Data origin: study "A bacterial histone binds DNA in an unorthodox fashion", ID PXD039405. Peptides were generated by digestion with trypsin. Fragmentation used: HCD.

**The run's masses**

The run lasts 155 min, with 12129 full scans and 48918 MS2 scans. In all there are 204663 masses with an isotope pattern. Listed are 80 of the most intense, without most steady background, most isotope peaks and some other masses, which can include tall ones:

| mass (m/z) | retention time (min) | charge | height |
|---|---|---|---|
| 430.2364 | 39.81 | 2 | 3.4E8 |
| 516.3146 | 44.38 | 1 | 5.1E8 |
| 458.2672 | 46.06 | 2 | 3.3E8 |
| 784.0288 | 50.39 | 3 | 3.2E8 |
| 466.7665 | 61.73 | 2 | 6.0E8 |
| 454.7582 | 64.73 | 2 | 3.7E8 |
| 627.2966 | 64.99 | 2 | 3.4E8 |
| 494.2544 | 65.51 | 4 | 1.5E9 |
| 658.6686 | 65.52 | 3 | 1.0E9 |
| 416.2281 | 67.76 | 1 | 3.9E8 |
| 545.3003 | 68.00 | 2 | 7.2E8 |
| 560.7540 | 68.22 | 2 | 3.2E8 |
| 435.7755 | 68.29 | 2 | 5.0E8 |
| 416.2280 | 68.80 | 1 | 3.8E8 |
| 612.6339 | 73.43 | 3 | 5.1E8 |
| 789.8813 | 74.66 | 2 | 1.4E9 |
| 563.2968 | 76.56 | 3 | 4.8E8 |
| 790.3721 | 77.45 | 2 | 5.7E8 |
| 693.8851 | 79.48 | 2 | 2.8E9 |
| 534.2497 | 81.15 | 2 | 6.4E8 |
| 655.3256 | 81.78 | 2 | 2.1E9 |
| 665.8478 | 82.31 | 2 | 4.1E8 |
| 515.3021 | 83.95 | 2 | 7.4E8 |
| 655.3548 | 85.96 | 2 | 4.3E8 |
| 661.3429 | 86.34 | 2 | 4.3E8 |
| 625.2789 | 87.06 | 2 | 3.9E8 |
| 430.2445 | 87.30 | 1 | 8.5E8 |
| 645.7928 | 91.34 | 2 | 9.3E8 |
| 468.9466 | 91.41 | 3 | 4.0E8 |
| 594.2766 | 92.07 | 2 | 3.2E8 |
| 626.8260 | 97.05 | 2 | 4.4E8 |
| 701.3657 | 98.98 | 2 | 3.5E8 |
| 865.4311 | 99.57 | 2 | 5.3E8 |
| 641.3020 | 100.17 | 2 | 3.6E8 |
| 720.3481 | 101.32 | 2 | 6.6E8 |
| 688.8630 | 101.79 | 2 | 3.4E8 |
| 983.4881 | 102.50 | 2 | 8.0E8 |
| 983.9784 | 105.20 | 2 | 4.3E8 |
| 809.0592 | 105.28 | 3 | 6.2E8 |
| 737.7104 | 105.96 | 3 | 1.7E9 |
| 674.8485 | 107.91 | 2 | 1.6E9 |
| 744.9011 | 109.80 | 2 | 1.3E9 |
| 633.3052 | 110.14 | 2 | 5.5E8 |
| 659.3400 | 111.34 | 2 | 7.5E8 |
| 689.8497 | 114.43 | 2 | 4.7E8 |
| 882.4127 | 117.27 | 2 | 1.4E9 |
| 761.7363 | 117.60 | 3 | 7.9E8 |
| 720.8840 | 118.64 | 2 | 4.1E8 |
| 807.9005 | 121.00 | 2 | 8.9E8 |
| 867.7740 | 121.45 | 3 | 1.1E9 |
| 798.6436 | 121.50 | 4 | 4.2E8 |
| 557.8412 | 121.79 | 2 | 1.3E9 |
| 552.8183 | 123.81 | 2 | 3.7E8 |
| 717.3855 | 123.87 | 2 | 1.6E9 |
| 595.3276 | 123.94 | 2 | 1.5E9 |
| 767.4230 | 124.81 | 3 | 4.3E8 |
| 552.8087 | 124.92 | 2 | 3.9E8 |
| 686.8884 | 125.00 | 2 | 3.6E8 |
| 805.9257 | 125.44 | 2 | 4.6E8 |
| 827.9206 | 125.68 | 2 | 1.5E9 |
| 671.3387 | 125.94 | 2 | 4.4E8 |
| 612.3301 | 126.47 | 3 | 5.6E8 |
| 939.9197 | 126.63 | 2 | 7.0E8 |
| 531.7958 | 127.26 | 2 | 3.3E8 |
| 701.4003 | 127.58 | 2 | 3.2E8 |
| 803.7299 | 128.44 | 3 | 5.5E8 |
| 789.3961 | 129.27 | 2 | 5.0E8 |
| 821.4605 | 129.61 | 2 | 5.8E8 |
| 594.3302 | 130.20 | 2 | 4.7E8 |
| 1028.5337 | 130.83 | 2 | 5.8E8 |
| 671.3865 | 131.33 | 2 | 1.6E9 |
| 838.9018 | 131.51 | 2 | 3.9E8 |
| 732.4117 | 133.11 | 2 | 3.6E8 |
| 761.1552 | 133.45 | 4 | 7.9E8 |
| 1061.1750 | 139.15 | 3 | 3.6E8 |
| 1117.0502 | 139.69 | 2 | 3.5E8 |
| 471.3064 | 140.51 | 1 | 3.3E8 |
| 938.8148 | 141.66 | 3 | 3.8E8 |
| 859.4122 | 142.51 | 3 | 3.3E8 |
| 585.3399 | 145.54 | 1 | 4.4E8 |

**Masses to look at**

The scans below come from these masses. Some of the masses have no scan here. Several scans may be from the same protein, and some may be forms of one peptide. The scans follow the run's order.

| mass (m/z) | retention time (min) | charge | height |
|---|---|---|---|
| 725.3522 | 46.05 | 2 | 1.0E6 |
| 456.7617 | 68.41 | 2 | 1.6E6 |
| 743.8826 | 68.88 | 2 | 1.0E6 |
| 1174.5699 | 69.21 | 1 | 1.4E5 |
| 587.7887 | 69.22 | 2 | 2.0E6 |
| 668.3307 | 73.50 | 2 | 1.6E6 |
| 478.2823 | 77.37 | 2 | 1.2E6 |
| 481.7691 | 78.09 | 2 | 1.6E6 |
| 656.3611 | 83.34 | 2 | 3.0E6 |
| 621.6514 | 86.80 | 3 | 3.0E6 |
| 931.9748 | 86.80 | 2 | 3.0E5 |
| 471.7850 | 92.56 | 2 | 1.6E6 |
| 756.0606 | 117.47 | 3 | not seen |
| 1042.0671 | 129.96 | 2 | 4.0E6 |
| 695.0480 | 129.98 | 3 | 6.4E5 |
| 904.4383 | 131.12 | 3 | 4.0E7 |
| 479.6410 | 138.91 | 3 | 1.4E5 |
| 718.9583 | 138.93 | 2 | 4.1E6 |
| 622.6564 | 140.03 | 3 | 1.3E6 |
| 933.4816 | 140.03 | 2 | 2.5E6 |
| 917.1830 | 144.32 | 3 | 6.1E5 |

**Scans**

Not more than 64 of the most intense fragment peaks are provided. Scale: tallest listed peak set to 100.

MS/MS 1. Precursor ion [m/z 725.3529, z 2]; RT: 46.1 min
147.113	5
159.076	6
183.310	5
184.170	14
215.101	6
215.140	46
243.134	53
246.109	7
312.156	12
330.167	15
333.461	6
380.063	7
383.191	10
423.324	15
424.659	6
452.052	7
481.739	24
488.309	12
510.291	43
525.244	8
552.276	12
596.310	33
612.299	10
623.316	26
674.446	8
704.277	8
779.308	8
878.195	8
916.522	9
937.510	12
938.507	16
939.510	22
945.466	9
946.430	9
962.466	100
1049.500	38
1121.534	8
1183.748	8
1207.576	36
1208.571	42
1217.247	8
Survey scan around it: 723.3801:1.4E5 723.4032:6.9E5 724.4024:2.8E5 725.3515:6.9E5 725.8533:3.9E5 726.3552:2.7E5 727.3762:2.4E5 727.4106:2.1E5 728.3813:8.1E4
Proposed sequence: IESASPNQANQYK, firm, 99%
From: Uncharacterized protein (Bd3025, Q6MIX0)
Peak assignments:
962.466	y8
243.134	b2
215.140	a2
1208.571	y11 iso1
1049.500	y9
1207.576	y11
623.316	y5
481.739	y8++
330.167	b3
312.156	b3-H2O
552.276	y4
383.191	b4-H2O
525.244	y9++
246.109	internal-SAS
159.076	internal-SA
147.113	y1

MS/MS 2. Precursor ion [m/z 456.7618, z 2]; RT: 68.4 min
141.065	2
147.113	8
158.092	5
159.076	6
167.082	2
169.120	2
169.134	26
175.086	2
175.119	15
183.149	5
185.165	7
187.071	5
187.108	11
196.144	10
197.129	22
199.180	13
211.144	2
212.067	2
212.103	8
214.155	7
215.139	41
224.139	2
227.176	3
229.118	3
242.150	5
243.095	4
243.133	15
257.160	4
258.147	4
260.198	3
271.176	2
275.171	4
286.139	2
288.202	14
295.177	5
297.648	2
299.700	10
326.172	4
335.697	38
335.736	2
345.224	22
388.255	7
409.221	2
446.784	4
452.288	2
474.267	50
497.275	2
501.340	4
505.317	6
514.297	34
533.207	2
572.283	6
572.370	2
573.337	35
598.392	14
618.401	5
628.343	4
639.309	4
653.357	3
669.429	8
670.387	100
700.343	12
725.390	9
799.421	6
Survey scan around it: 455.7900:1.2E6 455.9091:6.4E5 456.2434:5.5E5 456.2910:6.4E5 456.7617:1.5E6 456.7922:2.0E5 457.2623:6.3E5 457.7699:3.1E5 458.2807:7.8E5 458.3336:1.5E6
Proposed sequence: LEPVEGLR, firm, 99%
From: Lipoprotein releasing system transmembrane protein (lolC, Q6MMY1)
Peak assignments:
670.387	y6
474.267	y4
215.139	a2
335.697	y6++
573.337	y5
169.134	internal-PV-CO
197.129	internal-PV
345.224	y3
243.133	b2
175.119	y1
288.202	y2
159.076	internal-EG-CO
187.071	internal-EG
158.092	y1-NH3
326.172	internal-EPV
653.357	y6-NH3
229.118	internal-VE
271.176	y2-NH3
286.139	internal-VEG
Probably mixed in: QIAPILQK, charge 2, m/z 455.79; its peaks: y1 147.113, b2 242.150, y2 275.171, y3 388.255, y4 501.340, y5 598.392, y6 669.429

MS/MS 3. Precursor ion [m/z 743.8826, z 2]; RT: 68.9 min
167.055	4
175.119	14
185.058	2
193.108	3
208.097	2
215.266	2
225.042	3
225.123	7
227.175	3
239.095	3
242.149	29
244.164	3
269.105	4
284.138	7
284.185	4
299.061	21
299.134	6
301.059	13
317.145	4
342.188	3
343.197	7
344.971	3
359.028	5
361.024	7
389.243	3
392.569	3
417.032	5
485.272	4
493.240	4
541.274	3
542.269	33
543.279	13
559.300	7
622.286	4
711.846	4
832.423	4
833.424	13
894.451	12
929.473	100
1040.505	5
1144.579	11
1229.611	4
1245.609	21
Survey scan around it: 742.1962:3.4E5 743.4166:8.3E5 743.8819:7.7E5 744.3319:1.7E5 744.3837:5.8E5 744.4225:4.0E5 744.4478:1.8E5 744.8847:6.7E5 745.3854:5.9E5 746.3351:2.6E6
Proposed sequence: LQTSQPPLENTMK, firm, 99%
From: Adenine deaminase (ade, Q6MJY0)
Peak assignments:
929.473	y8
242.149	b2
1245.609	y11
225.123	b2-NH3
343.197	b3
299.134	internal-QTS-H2O
1040.505	y9-NH3
832.423	y7
622.286	y5
493.240	y4
317.145	internal-QTS

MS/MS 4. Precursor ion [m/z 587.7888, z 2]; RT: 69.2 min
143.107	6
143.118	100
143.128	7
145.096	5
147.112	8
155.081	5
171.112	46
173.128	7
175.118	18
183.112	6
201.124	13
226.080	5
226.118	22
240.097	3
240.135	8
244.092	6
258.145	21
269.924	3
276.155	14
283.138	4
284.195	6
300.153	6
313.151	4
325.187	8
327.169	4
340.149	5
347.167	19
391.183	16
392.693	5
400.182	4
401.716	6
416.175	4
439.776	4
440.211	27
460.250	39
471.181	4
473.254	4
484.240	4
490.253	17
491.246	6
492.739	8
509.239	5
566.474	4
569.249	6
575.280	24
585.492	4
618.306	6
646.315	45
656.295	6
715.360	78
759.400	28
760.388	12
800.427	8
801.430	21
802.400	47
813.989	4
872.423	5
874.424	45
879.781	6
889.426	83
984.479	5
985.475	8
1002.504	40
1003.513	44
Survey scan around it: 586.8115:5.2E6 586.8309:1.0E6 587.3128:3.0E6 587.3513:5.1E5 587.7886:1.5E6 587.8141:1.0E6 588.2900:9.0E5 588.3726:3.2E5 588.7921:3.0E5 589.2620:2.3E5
Proposed sequence: ATQDLADIGDR, firm, 99%
From: Lipoprotein releasing system transmembrane protein (lolC, Q6MMY1)
Peak assignments:
646.315	y6
874.424	y8
460.250	y4
759.400	y7
575.280	y5
347.167	y3
175.118	y1
492.739	y9-H2O++
300.153	internal-DLA
984.479	y9-H2O
145.096	a2
155.081	b2-H2O
416.175	b4
283.138	b3-H2O
Probably mixed in: GILSSPQVDEK, charge 2, m/z 586.81; its peaks: y1 147.112, b2 171.112, y2 276.155, b3 284.195, y3 391.183, y4 490.253, y5 618.306, y6 715.360, y8 889.426, y9 1002.504

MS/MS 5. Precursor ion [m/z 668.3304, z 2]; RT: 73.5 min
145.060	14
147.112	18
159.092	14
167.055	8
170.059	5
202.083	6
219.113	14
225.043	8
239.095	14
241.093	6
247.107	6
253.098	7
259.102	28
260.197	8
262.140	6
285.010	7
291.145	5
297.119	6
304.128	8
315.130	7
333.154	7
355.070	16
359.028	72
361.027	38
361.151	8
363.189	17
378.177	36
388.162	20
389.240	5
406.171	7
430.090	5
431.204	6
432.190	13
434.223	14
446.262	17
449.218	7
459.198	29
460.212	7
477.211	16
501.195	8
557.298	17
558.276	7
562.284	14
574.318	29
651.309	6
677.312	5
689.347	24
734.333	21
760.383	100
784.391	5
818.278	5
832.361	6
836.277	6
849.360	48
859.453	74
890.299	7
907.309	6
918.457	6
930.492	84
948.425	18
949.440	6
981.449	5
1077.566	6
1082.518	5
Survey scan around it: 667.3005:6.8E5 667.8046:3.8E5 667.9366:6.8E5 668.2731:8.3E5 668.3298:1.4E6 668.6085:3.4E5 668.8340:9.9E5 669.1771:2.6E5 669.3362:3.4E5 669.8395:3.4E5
Proposed sequence: SGGGFAVADQGEIK, firm, 99%
From: Adenine deaminase (ade, Q6MJY0)
Peak assignments:
760.383	y7
930.492	y9
859.453	y8
378.177	a5
459.198	b6-H2O
574.318	y5
259.102	b4
689.347	y6
388.162	b5-H2O
147.112	y1
557.298	y5-NH3
446.262	y4
477.211	b6
145.060	b2
219.113	internal-FA
260.197	y2
449.218	a6
406.171	b5
558.276	b7-H2O
333.154	internal-GGFA
315.130	internal-ADQ
202.083	b3
241.093	b4-H2O
1077.566	y10
389.240	y3

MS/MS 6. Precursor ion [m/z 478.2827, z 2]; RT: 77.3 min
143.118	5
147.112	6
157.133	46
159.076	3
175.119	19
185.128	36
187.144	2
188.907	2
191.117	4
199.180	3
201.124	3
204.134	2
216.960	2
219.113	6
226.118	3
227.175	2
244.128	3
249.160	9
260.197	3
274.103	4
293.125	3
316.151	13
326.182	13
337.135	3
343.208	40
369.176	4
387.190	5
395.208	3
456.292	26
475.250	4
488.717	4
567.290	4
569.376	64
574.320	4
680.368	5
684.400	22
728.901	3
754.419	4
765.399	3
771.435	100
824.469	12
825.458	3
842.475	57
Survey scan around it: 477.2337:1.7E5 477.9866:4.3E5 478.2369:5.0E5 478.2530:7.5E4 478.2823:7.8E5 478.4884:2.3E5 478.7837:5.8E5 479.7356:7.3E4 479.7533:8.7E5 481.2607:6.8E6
Proposed sequence: IASDLLPAR, firm, 99%
From: Adenine deaminase (ade, Q6MJY0)
Peak assignments:
771.435	y7
569.376	y5
842.475	y8
157.133	a2
343.208	y3
185.128	b2
456.292	y4
684.400	y6
175.119	y1
316.151	internal-SDL
326.182	y3-NH3
824.469	y8-H2O
387.190	b4
369.176	b4-H2O
274.103	internal-ASD
199.180	internal-LL-CO
159.076	internal-AS
227.175	internal-LL

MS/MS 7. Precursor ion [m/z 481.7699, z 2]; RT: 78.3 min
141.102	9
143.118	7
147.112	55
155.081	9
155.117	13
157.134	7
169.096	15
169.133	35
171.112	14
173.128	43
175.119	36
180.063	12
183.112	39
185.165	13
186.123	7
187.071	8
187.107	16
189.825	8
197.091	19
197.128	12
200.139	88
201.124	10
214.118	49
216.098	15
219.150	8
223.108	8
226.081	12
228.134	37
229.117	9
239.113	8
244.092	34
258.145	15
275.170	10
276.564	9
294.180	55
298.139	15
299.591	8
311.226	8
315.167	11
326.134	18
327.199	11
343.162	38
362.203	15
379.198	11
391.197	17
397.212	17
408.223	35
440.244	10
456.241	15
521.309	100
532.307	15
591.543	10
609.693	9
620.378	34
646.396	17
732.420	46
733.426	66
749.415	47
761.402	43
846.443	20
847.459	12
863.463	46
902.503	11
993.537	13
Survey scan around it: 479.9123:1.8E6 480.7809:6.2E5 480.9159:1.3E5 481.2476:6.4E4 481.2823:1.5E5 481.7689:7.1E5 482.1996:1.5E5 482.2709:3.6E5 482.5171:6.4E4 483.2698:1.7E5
Proposed sequence: VNEVLNFK, firm, 99%
From: Lipoprotein releasing system transmembrane protein (lolC, Q6MMY1)
Peak assignments:
521.309	y4
294.180	y2
147.112	y1
214.118	b2
749.415	y6
863.463	y7
343.162	b3
408.223	y3
620.378	y5
846.443	y7-NH3
197.091	b2-NH3
326.134	b3-NH3
391.197	y3-NH3
456.241	internal-NEVL
315.167	a3
327.199	internal-VLN
186.123	a2

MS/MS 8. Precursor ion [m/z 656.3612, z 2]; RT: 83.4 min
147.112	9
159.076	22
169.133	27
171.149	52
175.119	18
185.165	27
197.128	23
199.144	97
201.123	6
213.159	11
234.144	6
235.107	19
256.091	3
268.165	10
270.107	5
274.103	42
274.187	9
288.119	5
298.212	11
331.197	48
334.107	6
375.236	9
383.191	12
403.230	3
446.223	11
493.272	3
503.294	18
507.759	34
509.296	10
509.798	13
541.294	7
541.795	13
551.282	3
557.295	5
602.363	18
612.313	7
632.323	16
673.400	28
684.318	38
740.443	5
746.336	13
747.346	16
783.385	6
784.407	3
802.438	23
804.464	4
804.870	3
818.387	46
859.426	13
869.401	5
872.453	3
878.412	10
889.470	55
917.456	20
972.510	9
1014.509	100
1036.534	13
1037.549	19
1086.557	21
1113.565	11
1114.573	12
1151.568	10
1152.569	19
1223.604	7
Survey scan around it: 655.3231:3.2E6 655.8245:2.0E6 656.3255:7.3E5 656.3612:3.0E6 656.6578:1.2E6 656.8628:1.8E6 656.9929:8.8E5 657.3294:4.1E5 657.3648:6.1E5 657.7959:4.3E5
Proposed sequence: VVVPVADSVDPSK, firm, 99%
From: Lipoprotein releasing system transmembrane protein (lolC, Q6MMY1)
Peak assignments:
1014.509	y10
199.144	b2
171.149	a2
331.197	y3
818.387	y8
507.759	y10++
169.133	internal-VP-CO
197.128	internal-VP
917.456	y9
632.323	y6
747.346	y7
383.191	internal-PVAD
446.223	y4
298.212	b3
268.165	internal-PVA
147.112	y1
234.144	y2
557.295	y11++
Probably mixed in: SADFSEAVQTVR, charge 2, m/z 655.32; its peaks: b2 159.076, y1 175.119, b3 274.103, y2 274.187, y3 375.236, y4 503.294, y5 602.363, y6 673.400, y7 802.438, y8 889.470, y9 1036.534, y10 1151.568

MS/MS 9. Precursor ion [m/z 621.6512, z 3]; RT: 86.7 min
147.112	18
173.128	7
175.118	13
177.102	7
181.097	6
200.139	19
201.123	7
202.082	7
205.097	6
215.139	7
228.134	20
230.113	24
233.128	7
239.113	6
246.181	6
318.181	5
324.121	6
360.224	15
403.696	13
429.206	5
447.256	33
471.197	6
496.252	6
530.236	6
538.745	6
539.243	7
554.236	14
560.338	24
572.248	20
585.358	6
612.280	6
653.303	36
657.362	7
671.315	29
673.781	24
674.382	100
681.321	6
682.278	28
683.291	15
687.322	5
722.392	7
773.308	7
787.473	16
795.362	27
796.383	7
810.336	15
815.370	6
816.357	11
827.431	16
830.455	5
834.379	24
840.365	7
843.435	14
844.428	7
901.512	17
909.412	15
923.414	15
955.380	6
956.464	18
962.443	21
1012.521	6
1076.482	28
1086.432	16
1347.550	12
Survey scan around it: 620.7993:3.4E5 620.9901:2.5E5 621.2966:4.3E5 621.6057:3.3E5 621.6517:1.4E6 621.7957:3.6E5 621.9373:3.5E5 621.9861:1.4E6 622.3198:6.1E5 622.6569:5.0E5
Proposed sequence: FGEHTVYQNINLSNVK, firm, 99%
From: Methyltransferase (Bd1029, Q6MP37)
Peak assignments:
674.382	y6
653.303	b6-H2O
447.256	y4
671.315	b6
1076.482	b9
834.379	b7
560.338	y5
962.443	b8
228.134	internal-NI
572.248	b5
200.139	internal-NI-CO
147.112	y1
901.512	y8
787.473	y7
360.224	y3
554.236	b5-H2O
816.357	b7-H2O
173.128	internal-TV-CO
539.243	b9++ iso1
177.102	a2
657.362	y6-NH3
202.082	internal-SN
201.123	internal-TV
530.236	b9-NH3++
538.745	b9++
205.097	b2
246.181	y2
471.197	b4
429.206	internal-NLSN
Probably mixed in: THDQAELIEEATHLEK, charge 3, m/z 621.97; its peaks: b2 239.113, b6 682.278, b7 795.362, y7 827.431, y8 956.464

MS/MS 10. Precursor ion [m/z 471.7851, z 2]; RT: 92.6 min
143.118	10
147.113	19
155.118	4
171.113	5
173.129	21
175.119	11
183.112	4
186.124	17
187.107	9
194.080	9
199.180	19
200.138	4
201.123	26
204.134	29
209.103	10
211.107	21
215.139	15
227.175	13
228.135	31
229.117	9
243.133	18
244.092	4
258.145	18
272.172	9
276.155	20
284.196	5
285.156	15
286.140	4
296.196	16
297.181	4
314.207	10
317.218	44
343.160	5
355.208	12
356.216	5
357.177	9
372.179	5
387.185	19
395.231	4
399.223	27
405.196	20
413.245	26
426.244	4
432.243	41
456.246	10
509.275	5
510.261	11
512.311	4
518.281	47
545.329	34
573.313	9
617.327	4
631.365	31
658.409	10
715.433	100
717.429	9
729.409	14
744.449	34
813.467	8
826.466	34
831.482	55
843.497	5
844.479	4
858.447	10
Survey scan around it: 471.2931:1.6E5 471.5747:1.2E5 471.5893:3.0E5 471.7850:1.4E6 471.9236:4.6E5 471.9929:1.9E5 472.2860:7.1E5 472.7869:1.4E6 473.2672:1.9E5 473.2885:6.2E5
Proposed sequence: VQGILDLGK, firm, 99%
From: Lipoprotein releasing system transmembrane protein (lolC, Q6MMY1)
Peak assignments:
715.433	y7
317.218	y3
432.243	y4
826.466	y8-NH3
545.329	y5
228.135	b2
204.134	y2
399.223	internal-GILD
413.245	y8-H2O++
211.107	b2-NH3
147.113	y1
186.124	y2-H2O
285.156	b3
658.409	y6
187.107	y2-NH3
284.196	internal-GIL
843.497	y8
286.140	internal-DLG
200.138	a2

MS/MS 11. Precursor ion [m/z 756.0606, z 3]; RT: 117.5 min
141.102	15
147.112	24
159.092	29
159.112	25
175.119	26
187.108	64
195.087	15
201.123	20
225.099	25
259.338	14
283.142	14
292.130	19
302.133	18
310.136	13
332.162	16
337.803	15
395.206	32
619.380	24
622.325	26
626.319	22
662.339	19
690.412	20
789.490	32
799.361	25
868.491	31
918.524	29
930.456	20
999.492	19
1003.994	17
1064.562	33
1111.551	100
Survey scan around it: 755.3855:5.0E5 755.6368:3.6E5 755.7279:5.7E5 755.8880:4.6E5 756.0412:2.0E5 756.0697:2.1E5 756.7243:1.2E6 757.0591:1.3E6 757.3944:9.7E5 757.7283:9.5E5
Proposed sequence: unknown

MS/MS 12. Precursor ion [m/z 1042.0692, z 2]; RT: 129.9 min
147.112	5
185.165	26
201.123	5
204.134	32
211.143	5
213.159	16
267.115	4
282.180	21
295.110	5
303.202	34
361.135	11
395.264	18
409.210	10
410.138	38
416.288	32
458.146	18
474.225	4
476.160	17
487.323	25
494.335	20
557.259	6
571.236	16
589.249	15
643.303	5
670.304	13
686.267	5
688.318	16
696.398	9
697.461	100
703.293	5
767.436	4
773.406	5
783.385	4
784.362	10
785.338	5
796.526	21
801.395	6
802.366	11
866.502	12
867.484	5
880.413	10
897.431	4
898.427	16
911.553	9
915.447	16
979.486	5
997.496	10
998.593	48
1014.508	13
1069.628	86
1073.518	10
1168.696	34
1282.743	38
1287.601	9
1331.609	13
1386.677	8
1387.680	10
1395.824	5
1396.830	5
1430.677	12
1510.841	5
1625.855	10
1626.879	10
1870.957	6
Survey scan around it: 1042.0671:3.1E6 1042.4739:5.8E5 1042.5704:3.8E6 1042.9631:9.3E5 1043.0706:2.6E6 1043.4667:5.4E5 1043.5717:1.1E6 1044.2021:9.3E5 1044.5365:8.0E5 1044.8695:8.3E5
Proposed sequence: VLSGTDDLNVASDVPLALVGK, firm, 99%
From: Lipoprotein releasing system transmembrane protein (lolC, Q6MMY1)
Peak assignments:
697.461	y7
1069.628	y11
998.593	y10
1282.743	y13
303.202	y3
1168.696	y12
416.288	y4
204.134	y2
185.165	a2
487.323	y5
282.180	b3-H2O
796.526	y8
494.335	internal-PLALV
395.264	internal-PLAL
688.318	b7
915.447	b9
898.427	b9-NH3
213.159	b2
1014.508	b10
670.304	b7-H2O
361.135	internal-SGTD
997.496	b10-NH3
1387.680	b14 iso1
1625.855	y16
1287.601	b13
911.553	y9
1386.677	b14
801.395	b8
1870.957	y19
211.143	internal-PL
1396.830	y14 iso1
1395.824	y14
1510.841	y15
147.112	y1
773.406	a8
201.123	internal-LS
897.431	b9-H2O
783.385	b8-H2O

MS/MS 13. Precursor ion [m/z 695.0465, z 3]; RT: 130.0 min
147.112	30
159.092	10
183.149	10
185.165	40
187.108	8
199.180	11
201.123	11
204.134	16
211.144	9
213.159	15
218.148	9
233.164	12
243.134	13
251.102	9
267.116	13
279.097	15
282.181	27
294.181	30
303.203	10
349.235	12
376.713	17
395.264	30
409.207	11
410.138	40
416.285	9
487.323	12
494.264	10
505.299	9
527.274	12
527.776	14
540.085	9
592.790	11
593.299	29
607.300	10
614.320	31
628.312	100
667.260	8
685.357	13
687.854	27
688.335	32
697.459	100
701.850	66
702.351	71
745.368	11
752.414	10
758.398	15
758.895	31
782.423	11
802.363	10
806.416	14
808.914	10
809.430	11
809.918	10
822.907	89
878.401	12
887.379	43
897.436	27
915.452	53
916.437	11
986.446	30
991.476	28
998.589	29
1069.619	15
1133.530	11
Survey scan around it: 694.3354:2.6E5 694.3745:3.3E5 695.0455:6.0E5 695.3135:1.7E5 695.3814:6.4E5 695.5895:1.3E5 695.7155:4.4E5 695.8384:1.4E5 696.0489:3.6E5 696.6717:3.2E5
Same neutral mass as scan 12, in a different charge state and at about the same time. Shared peaks include scan 12's y1, y2, y3, y4, y5, y7, y10 and y11.
Proposed sequence: VLSGTDDLNVASDVPLALVGK, firm, 99%
From: Lipoprotein releasing system transmembrane protein (lolC, Q6MMY1)
Peak assignments:
697.459	y7
185.165	a2
147.112	y1
395.264	internal-PLAL
998.589	y10
897.436	b9-H2O
282.181	b3-H2O
204.134	y2
213.159	b2
1069.619	y11
487.323	y5
349.235	y7++
303.203	y3
416.285	y4
187.108	y2-NH3

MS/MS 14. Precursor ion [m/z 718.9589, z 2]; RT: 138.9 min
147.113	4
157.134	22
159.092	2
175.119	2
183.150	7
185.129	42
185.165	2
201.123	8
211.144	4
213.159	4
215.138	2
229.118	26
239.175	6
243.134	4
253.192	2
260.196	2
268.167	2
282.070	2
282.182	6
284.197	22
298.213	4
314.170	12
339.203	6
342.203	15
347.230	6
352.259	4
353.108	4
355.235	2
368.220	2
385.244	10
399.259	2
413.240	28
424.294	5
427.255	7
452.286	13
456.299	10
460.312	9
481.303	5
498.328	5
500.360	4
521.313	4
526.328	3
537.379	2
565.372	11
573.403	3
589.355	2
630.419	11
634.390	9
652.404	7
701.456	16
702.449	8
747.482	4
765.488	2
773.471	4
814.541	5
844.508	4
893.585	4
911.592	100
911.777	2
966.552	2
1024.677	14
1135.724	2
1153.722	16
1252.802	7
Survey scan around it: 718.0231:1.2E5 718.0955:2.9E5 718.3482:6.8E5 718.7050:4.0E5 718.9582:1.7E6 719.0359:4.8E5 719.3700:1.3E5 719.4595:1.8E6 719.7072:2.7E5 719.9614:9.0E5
Proposed sequence: ALVELPIAGLLSLK, firm, 99%
From: Adenine deaminase (ade, Q6MJY0)
Peak assignments:
911.592	y9
185.129	b2
413.240	b4
229.118	internal-VE
284.197	b3
157.134	a2
1153.722	y11
701.456	y7
342.203	internal-LVE
1024.677	y10
452.286	internal-PIAGL
565.372	internal-PIAGLL
630.419	y6
456.299	y9++
385.244	a4
460.312	y4
201.123	internal-LS
183.150	internal-LP-CO
347.230	y3
339.203	internal-PIAG
282.182	internal-PIA
814.541	y8
498.328	a5
243.134	internal-EL
147.113	y1
211.144	internal-LP
213.159	internal-LV
893.585	y9-H2O
526.328	b5
573.403	y5
185.165	internal-LV-CO
260.196	y2
215.138	internal-EL-CO
355.235	internal-IAGL
399.259	y8-NH3++

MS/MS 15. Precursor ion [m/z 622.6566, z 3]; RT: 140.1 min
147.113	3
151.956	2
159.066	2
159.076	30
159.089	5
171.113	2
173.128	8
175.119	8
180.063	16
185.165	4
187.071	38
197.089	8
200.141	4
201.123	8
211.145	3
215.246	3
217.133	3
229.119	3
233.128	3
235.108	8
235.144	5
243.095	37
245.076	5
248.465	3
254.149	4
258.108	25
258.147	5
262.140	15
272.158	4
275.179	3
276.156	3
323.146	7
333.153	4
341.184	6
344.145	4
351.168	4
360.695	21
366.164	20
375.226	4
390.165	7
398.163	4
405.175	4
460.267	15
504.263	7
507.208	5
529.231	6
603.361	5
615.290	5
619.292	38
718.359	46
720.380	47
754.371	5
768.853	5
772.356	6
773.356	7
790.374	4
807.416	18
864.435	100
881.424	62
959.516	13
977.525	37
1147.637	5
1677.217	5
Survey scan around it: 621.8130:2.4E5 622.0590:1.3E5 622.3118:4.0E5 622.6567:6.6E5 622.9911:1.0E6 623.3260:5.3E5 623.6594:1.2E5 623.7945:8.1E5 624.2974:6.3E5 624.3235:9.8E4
Proposed sequence: DAAFNLSAVLGSPYWVR, firm, 99%
From: Lipoprotein releasing system transmembrane protein (lolC, Q6MMY1)
Peak assignments:
864.435	y7
720.380	y5
187.071	b2
977.525	y8
159.076	a2
258.108	b3
360.695	y5++
807.416	y6
460.267	y3
959.516	y8-H2O
175.119	y1
173.128	internal-LS-CO
201.123	internal-LS
772.356	b8-H2O
258.147	internal-SAV
1147.637	y10
159.089	immonium W
405.175	b4
790.374	b8
333.153	internal-AFN
254.149	internal-LSA-H2O
272.158	internal-LSA
171.113	internal-AV

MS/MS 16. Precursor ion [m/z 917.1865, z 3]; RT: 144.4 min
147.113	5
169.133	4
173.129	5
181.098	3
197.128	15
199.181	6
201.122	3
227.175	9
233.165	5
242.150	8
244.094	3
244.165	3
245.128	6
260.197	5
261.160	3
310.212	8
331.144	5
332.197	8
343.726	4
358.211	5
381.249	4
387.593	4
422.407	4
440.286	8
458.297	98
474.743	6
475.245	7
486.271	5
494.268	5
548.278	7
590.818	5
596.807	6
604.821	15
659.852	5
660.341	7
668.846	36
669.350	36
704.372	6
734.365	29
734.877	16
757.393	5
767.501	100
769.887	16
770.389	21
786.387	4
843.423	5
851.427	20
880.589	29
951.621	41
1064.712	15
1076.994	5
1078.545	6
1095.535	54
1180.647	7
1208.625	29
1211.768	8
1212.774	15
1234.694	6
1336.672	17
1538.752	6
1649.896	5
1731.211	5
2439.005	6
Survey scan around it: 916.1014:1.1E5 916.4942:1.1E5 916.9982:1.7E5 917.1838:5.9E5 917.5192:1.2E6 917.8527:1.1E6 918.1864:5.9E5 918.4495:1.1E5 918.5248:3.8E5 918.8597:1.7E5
Proposed sequence: SLGVHLDEPFIQMAFLALPVIPTLK, firm, 99%
From: Adenine deaminase (ade, Q6MJY0)
Peak assignments:
767.501	y7
458.297	y4
1095.535	b10
951.621	y9
669.350	b12++ iso1
668.846	b12++
880.589	y8
1208.625	b11
734.365	b13++
770.389	b14++ iso1
851.427	b8
1336.672	b12
769.887	b14++
197.128	internal-PV
604.821	b11++
1064.712	y10
242.150	internal-IQ
440.286	y4-H2O
332.197	internal-AFL
1211.768	y11
310.212	internal-LPV
475.245	b9++ iso1
548.278	b10++
660.341	b12-NH3++
704.372	b7-H2O
474.743	b9++
1538.752	b14
245.128	internal-PF
486.271	internal-PFIQ
494.268	b5
331.144	internal-QMA
358.211	internal-PFI
173.129	a2
659.852	b12-H2O++
260.197	y2
233.165	internal-FI-CO
147.113	y1
843.423	b15++
169.133	internal-PV-CO
381.249	internal-ALPV
261.160	internal-FI
201.122	b2

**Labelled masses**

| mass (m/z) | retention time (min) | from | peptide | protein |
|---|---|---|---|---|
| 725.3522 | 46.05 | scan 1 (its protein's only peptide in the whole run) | IESASPNQANQYK | Uncharacterized protein (Q6MIX0) (rests on one peptide) |
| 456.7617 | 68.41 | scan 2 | LEPVEGLR | lolC |
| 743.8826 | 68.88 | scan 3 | LQTSQPPLENTMK | ade |
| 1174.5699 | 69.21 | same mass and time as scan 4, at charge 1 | ATQDLADIGDR | lolC |
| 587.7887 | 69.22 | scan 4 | ATQDLADIGDR | lolC |
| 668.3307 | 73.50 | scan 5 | SGGGFAVADQGEIK | ade |
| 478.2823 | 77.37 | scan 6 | IASDLLPAR | ade |
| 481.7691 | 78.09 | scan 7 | VNEVLNFK | lolC |
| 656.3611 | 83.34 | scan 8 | VVVPVADSVDPSK | lolC |
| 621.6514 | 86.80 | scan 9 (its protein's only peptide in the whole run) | FGEHTVYQNINLSNVK | Methyltransferase (Q6MP37) (rests on one peptide) |
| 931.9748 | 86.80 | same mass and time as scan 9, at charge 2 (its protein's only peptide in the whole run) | FGEHTVYQNINLSNVK | Methyltransferase (Q6MP37) (rests on one peptide) |
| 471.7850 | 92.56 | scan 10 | VQGILDLGK | lolC |
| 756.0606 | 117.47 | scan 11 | no label | - |
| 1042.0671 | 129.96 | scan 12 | VLSGTDDLNVASDVPLALVGK | lolC |
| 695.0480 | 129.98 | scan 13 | VLSGTDDLNVASDVPLALVGK | lolC |
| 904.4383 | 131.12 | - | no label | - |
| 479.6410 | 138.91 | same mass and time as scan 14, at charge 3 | ALVELPIAGLLSLK | ade |
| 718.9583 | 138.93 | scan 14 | ALVELPIAGLLSLK | ade |
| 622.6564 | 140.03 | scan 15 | DAAFNLSAVLGSPYWVR | lolC |
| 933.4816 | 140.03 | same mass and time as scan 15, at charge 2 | DAAFNLSAVLGSPYWVR | lolC |
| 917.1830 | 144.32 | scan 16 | SLGVHLDEPFIQMAFLALPVIPTLK | ade |

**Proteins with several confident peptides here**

- Scans 2, 4, 7, 8, 10, 12, 13 and 15: 7 peptides of Lipoprotein releasing system transmembrane protein (lolC, Q6MMY1). These scans cover residues 117-124, 127-147, 163-175, 185-193, 207-217, 233-249 and 396-403 of its 405 residues.
- Scans 3, 5, 6, 14 and 16: 5 peptides of Adenine deaminase (ade, Q6MJY0). These scans cover residues 11-19, 376-388, 496-523 and 541-565 of its 586 residues.